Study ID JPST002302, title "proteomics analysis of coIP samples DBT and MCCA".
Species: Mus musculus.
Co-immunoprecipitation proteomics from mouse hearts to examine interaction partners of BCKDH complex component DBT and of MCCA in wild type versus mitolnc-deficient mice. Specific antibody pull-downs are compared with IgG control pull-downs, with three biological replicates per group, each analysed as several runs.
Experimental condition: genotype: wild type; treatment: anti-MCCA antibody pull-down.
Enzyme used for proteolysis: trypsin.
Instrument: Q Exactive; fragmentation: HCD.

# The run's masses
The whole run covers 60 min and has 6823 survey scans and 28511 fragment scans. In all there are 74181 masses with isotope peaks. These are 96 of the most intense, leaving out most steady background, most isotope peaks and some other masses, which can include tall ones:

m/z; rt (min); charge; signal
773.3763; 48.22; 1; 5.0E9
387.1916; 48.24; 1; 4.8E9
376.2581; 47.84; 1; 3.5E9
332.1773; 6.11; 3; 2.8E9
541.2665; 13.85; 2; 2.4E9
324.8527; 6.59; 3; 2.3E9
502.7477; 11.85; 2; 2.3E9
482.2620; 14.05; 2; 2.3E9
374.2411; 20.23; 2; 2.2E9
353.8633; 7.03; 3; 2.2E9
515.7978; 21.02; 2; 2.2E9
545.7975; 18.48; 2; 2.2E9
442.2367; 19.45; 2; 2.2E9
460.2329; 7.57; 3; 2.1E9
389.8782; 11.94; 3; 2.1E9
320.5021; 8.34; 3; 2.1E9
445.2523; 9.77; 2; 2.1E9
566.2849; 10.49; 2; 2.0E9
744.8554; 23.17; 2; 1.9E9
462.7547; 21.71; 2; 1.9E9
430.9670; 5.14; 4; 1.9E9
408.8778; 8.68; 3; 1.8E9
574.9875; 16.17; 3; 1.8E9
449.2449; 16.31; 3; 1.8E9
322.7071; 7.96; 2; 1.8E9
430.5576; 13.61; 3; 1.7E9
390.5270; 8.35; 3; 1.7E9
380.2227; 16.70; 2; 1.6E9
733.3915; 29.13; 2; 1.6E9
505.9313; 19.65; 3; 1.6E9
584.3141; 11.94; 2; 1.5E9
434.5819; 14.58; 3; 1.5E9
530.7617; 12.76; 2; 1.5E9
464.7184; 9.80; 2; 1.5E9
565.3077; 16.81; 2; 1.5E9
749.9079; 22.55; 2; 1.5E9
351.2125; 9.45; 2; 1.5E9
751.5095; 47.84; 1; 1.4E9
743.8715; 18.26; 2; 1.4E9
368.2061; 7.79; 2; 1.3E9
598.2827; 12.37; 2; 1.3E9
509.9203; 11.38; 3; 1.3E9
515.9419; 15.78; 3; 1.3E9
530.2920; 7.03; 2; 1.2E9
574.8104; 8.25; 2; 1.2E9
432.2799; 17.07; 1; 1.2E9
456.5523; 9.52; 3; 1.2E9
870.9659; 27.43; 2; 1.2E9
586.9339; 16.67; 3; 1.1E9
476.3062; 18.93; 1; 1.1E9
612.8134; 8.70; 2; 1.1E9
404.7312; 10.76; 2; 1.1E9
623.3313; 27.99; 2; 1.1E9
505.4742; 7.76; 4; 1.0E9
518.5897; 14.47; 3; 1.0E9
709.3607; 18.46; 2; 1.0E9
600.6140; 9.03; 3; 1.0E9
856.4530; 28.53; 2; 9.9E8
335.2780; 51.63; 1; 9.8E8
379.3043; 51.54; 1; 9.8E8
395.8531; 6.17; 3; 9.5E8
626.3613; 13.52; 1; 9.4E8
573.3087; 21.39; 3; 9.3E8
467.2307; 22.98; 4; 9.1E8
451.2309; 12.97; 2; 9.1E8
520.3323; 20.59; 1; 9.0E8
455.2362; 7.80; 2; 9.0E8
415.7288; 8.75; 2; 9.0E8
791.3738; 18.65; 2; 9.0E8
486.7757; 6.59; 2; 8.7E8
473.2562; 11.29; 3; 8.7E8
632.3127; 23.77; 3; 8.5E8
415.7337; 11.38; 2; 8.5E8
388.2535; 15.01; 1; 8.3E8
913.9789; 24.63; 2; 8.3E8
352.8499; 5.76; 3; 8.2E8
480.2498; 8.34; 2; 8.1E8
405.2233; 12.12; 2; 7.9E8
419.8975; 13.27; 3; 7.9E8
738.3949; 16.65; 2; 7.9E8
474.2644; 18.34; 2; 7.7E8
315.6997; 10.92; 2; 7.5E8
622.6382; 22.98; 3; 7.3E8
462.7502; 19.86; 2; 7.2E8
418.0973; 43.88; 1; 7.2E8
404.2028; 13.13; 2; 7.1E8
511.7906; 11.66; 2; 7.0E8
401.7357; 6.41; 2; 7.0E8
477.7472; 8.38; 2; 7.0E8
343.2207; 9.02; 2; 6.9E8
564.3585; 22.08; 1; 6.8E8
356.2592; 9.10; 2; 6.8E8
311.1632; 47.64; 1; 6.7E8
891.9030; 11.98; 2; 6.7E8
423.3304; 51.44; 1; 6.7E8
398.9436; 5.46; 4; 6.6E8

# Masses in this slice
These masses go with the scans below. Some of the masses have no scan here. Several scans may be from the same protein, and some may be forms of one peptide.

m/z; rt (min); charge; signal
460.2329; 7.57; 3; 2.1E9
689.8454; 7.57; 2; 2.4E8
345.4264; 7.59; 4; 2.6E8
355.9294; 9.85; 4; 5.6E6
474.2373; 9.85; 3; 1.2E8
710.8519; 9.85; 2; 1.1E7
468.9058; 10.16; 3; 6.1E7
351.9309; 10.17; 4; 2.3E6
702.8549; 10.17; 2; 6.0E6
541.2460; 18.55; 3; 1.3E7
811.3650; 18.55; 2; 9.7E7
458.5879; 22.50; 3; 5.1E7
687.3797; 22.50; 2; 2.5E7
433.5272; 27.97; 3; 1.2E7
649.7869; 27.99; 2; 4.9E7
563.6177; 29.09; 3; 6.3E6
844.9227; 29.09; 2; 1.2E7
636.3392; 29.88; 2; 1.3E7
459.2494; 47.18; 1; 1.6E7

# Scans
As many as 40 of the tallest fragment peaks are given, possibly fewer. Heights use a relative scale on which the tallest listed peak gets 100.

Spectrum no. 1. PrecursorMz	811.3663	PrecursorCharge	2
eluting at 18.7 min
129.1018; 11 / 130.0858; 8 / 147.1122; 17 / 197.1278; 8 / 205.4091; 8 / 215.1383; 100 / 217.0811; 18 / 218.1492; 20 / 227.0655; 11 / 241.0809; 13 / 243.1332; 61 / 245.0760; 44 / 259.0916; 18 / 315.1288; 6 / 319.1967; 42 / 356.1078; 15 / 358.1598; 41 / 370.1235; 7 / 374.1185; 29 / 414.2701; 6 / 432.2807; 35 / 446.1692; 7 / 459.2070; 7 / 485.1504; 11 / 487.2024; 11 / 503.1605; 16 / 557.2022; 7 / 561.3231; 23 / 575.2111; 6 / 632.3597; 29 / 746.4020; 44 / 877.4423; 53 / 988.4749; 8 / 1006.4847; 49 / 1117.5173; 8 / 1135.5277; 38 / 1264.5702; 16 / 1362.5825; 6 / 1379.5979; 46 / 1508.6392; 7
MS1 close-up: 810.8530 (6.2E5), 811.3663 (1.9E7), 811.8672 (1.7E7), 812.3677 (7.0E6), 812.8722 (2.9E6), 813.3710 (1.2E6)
Assigned peaks:
147.1122 y1
218.1492 y2
319.1967 y3
432.2807 y4
561.3231 y5
632.3597 y6
746.4020 y7
877.4423 y8
1006.4847 y9
1135.5277 y10
1264.5702 y11
1379.5979 y12
1508.6392 y13
243.1332 b2
358.1598 b3
487.2024 b4
129.1018 y1-H2O
130.0858 y1-NH3
414.2701 y4-H2O
988.4749 y9-H2O
1117.5173 y10-H2O
215.1383 a2
459.2070 a4
217.0811 int(ED-CO)
227.0655 int(ED-H2O)
241.0809 int(EE-H2O)
245.0760 int(ED)
259.0916 int(EE)
315.1288 int(NAE)
356.1078 int(EDE-H2O)
374.1185 int(EDE)
446.1692 int(EMNA)
503.1605 int(EDEE)
Best candidate: LEDEEEMNAELTAK
Est. probability: 99%
Alternative assignments: -

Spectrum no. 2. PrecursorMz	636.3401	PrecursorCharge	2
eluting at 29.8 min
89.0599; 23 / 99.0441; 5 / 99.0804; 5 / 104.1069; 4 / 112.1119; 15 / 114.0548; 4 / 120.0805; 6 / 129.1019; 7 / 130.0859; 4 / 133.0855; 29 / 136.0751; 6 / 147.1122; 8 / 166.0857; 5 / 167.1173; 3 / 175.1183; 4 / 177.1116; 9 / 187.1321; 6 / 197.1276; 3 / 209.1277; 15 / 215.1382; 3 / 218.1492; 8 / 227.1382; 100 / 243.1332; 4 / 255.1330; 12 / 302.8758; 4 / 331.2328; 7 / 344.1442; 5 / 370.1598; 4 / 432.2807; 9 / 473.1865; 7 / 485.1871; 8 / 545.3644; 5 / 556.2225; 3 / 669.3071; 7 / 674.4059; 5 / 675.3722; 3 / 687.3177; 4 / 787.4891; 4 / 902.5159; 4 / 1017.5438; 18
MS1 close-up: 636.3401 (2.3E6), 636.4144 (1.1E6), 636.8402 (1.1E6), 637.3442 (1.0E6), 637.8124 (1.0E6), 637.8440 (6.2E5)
Assigned peaks:
147.1122 y1
218.1492 y2
331.2328 y3
432.2807 y4
545.3644 y5
674.4059 y6
787.4891 y7
902.5159 y8
1017.5438 y9
255.1330 b2
370.1598 b3
485.1871 b4
129.1019 y1-H2O
130.0859 y1-NH3
114.0548 a1
227.1382 a2
197.1276 int(LT-H2O)
215.1382 int(LT)
243.1332 int(LE)
344.1442 int(IDD)
473.1865 int(DDLE)
Best candidate: [+26.0157]-DIDDLELTLAK
Est. probability: 85%
Alternative assignments: -

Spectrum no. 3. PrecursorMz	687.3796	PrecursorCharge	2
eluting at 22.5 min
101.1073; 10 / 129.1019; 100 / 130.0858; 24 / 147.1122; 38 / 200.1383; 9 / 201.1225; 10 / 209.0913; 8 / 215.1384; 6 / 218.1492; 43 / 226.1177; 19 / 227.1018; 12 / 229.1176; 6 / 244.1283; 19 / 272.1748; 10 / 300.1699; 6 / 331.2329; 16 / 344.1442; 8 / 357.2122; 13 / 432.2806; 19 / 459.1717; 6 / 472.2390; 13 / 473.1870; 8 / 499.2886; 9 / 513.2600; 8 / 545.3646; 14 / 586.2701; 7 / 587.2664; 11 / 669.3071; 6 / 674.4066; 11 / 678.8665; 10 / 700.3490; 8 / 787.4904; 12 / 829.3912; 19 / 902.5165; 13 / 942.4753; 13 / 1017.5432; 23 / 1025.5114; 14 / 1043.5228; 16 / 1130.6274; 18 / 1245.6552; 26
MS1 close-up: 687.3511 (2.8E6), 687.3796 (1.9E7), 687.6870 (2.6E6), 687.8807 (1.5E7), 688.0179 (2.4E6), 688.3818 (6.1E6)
Relative to scan 2, this peptide measures about 102.08 Da heavier. Shared peaks include scan 2's y2, y3, y4, y5, y6, y7, y8 and y9. Moved by the same mass: that scan's b2 to 357.2122 (b3 here), b3 to 472.2390 (b4 here), b4 to 587.2664 (b5 here).
Assigned peaks:
147.1122 y1
218.1492 y2
331.2329 y3
432.2806 y4
545.3646 y5
674.4066 y6
787.4904 y7
902.5165 y8
1017.5432 y9
1130.6274 y10
1245.6552 y11
244.1283 b2
357.2122 b3
472.2390 b4
587.2664 b5
700.3490 b6
829.3912 b7
942.4753 b8
1043.5228 b9
129.1019 y1-H2O
130.0858 y1-NH3
200.1383 y2-H2O
201.1225 y2-NH3
226.1177 b2-H2O
227.1018 b2-NH3
1025.5114 b9-H2O
513.2600 b9-H2O++
101.1073 a1
678.8665 prec-NH3++
215.1384 int(LT)
229.1176 int(DI)
344.1442 int(DID)
459.1717 int(DIDD)
473.1870 int(DDLE)
Best candidate: KDIDDLELTLAK
Est. probability: 99%
Alternative assignments: -

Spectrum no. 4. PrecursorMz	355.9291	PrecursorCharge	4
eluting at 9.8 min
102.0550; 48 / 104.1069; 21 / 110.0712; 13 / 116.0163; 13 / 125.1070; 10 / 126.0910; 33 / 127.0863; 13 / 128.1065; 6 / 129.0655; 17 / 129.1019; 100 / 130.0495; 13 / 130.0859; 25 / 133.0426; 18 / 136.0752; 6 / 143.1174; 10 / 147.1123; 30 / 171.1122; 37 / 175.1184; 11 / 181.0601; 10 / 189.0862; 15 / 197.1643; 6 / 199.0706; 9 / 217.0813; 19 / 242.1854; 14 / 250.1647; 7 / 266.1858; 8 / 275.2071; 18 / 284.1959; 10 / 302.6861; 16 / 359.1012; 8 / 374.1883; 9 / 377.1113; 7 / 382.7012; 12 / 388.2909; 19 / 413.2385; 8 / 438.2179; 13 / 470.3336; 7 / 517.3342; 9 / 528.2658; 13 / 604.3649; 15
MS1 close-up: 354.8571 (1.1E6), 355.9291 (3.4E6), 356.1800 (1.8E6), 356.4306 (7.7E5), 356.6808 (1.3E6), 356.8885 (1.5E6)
Assigned peaks:
147.1123 y1
275.2071 y2
388.2909 y3
517.3342 y4
604.3649 y5
302.6861 y5++
382.7012 y6++
171.1122 b1
284.1959 b2
413.2385 b3
528.2658 b4
129.1019 y1-H2O
130.0859 y1-NH3
250.1647 y4-H2O++
374.1883 y6-NH3++
438.2179 y7-H2O++
266.1858 b2-H2O
143.1174 a1
359.1012 int(EC[+57.0215]S-H2O)
377.1113 int(EC[+57.0215]S)
102.0550 E immonium
133.0426 C(cam) immonium
Best candidate: [+42.0106]-KLEDEC[+57.0215]SELKK
Est. probability: 90%
Alternative assignments: -

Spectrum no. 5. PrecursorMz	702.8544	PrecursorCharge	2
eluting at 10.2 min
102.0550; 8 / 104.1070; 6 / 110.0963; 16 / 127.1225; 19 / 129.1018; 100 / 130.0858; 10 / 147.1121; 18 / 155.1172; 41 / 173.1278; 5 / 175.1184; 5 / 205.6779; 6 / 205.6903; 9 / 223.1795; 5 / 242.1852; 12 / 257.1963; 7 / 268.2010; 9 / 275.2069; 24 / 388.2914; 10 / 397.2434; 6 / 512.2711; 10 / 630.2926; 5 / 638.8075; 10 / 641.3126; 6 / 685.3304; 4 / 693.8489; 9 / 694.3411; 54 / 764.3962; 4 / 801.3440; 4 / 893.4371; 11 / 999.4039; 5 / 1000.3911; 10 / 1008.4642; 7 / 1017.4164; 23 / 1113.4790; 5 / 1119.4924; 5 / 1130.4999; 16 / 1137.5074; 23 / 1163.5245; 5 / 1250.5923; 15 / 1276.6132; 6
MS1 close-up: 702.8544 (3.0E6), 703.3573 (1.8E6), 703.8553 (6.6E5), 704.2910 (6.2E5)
Against scan 4, this peptide measures about 15.99 Da lighter. Shared peaks include that scan's y1, y2 and y3. Moved by the same mass: scan 4's b1 to 155.1172, b2 to 268.2010, b3 to 397.2434, b4 to 512.2711.
Assigned peaks:
147.1121 y1
275.2069 y2
388.2914 y3
764.3962 y6
893.4371 y7
1008.4642 y8
1137.5074 y9
1250.5923 y10
155.1172 b1
268.2010 b2
397.2434 b3
512.2711 b4
641.3126 b5
801.3440 b6
1017.4164 b8
1130.4999 b9
129.1018 y1-H2O
130.0858 y1-NH3
257.1963 y2-H2O
1119.4924 y9-H2O
999.4039 b8-H2O
1000.3911 b8-NH3
1113.4790 b9-NH3
127.1225 a1
693.8489 prec-H2O++
694.3411 prec-NH3++
242.1852 int(LK)
102.0550 E immonium
Best candidate: [+26.0157]-KLEDEC[+57.0215]SELKK
Est. probability: 85%
Alternative assignments: -

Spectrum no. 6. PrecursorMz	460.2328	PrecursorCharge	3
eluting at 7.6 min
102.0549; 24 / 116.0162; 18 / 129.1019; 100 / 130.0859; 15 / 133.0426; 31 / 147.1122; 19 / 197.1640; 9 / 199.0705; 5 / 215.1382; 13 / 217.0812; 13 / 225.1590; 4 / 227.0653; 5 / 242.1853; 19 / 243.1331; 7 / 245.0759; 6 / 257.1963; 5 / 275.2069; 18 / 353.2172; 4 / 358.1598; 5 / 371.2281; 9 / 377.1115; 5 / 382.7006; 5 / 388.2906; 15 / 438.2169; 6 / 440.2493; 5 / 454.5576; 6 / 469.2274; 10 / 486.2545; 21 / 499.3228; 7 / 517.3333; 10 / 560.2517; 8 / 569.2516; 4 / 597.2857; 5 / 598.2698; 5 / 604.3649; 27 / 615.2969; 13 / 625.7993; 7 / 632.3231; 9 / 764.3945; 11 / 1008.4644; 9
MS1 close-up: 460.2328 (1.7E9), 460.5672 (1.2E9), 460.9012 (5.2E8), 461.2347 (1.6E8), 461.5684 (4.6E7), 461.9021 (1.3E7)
Against scan 5, this peptide measures about 26.02 Da lighter. Shared peaks include scan 5's y1, y2, y3, y6 and y8. Shifted by that mass: that scan's b2 to 242.1853, b3 to 371.2281, b4 to 486.2545, b5 to 615.2969.
Assigned peaks:
147.1122 y1
275.2069 y2
388.2906 y3
517.3333 y4
604.3649 y5
764.3945 y6
382.7006 y6++
1008.4644 y8
569.2516 y9++
625.7993 y10++
242.1853 b2
371.2281 b3
486.2545 b4
615.2969 b5
129.1019 y1-H2O
130.0859 y1-NH3
257.1963 y2-H2O
499.3228 y4-H2O
438.2169 y7-H2O++
560.2517 y9-H2O++
225.1590 b2-NH3
353.2172 b3-H2O
469.2274 b4-NH3
597.2857 b5-H2O
598.2698 b5-NH3
454.5576 prec-NH3+++
199.0705 int(SE-H2O)
215.1382 int(LE-CO)
217.0812 int(SE)
227.0653 int(ED-H2O)
243.1331 int(LE)
245.0759 int(ED)
358.1598 int(LED)
377.1115 int(EC[+57.0215]S)
102.0549 E immonium
133.0426 C(cam) immonium
Best candidate: KLEDEC[+57.0215]SELKK
Est. probability: 99%
Alternative assignments: -

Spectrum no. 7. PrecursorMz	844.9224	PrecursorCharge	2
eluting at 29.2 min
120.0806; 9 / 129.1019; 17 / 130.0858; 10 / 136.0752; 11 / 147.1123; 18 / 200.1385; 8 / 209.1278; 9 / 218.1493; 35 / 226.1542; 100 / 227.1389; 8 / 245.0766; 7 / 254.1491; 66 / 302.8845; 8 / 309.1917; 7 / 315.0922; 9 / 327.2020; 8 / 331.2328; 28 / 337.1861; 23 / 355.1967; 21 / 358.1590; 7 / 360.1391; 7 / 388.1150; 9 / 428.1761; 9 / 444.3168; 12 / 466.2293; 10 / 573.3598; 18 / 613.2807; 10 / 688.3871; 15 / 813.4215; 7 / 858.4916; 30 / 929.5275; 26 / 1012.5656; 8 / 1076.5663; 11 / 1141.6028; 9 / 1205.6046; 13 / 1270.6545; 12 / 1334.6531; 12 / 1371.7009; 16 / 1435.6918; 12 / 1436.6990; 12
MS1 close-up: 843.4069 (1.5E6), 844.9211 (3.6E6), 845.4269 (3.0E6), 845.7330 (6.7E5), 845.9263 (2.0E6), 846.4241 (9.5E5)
Assigned peaks:
147.1123 y1
218.1493 y2
331.2328 y3
444.3168 y4
573.3598 y5
688.3871 y6
858.4916 y8
929.5275 y9
1076.5663 y10
1205.6046 y11
1334.6531 y12
1435.6918 y13
254.1491 b2
355.1967 b3
613.2807 b5
129.1019 y1-H2O
130.0858 y1-NH3
200.1385 y2-H2O
1012.5656 y10-CH4SO
1141.6028 y11-CH4SO
1270.6545 y12-CH4SO
1371.7009 y13-CH4SO
337.1861 b3-H2O
466.2293 b4-H2O
226.1542 a2
327.2020 a3
245.0766 int(DE)
358.1590 int(LDE)
360.1391 int(TEE)
1436.6990 y13 iso1
Best candidate: [+26.0157]-NLTEEM[+15.9949]AGLDEIIAK
Est. probability: 85%
Alternative assignments: -

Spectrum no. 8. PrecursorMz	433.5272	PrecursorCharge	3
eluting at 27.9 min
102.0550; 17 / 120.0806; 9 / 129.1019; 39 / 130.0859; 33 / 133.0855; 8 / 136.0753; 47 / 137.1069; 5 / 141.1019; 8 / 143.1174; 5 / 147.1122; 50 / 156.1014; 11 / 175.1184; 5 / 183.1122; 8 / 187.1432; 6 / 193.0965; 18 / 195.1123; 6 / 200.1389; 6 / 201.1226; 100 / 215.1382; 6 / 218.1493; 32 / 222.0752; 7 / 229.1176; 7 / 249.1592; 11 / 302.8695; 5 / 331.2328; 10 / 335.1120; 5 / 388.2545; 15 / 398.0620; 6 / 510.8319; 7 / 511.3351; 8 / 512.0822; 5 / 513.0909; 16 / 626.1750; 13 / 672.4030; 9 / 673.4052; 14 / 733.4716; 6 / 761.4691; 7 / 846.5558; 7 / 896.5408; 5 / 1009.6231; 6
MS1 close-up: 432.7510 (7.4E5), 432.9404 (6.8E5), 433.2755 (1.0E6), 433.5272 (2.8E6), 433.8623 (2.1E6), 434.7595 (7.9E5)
Compared with scan 2, this peptide measures about 26.89 Da heavier. Recurring here: that scan's y1, y2 and y3. Shifted by that mass: scan 2's b4 to 512.0822.
Assigned peaks:
147.1122 y1
218.1493 y2
331.2328 y3
229.1176 b2
512.0822 b4
129.1019 y1-H2O
130.0859 y1-NH3
200.1389 y2-H2O
201.1226 a2
187.1432 int(LT-CO)
215.1382 int(LT)
102.0550 E immonium
Best candidate: DIDDLELTLAK with an iron(III) ion in place of three protons (+52.911 Da) (unlocalised)
Est. probability: 90%
Alternative assignments: -

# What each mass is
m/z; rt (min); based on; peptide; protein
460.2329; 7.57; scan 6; KLEDEC[+57.0215]SELKK; Myh6 (or a close relative)
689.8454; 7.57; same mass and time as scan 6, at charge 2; KLEDEC[+57.0215]SELKK; Myh6 (or a close relative)
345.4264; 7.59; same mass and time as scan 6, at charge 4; KLEDEC[+57.0215]SELKK; Myh6 (or a close relative)
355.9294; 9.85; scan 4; [+42.0106]-KLEDEC[+57.0215]SELKK; Myh6 (or a close relative)
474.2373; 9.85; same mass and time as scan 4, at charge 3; [+42.0106]-KLEDEC[+57.0215]SELKK; Myh6 (or a close relative)
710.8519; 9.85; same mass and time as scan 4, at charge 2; [+42.0106]-KLEDEC[+57.0215]SELKK; Myh6 (or a close relative)
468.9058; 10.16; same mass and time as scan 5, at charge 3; [+26.0157]-KLEDEC[+57.0215]SELKK; Myh6 (or a close relative)
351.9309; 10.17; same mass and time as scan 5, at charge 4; [+26.0157]-KLEDEC[+57.0215]SELKK; Myh6 (or a close relative)
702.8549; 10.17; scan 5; [+26.0157]-KLEDEC[+57.0215]SELKK; Myh6 (or a close relative)
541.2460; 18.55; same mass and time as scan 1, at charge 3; LEDEEEMNAELTAK; Myh6 (or a close relative)
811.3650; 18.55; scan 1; LEDEEEMNAELTAK; Myh6 (or a close relative)
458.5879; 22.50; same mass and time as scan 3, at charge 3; KDIDDLELTLAK; Myh6 (or a close relative)
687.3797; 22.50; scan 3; KDIDDLELTLAK; Myh6 (or a close relative)
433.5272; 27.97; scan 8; DIDDLELTLAK with an iron(III) ion in place of three protons (+52.911 Da) (unlocalised); Myh6 (or a close relative)
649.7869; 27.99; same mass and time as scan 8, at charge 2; DIDDLELTLAK and an iron(III) ion in place of three protons (+52.911 Da), position not fixed by the fragments; Myh6 (or a close relative)
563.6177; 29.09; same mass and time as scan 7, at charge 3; [+26.0157]-NLTEEM[+15.9949]AGLDEIIAK; Myh6
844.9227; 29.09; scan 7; [+26.0157]-NLTEEM[+15.9949]AGLDEIIAK; Myh6
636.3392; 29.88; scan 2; [+26.0157]-DIDDLELTLAK; Myh6 (or a close relative)
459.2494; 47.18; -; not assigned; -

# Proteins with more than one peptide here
- Scans 1, 2, 3, 4, 5, 6, 7 and 8: 5 peptides of Myosin-6 (Myh6, Q02566). These scans cover residues 928-941, 944-965 and 979-993 of its 1938 residues. 4 of the peptides could also come from a close relative.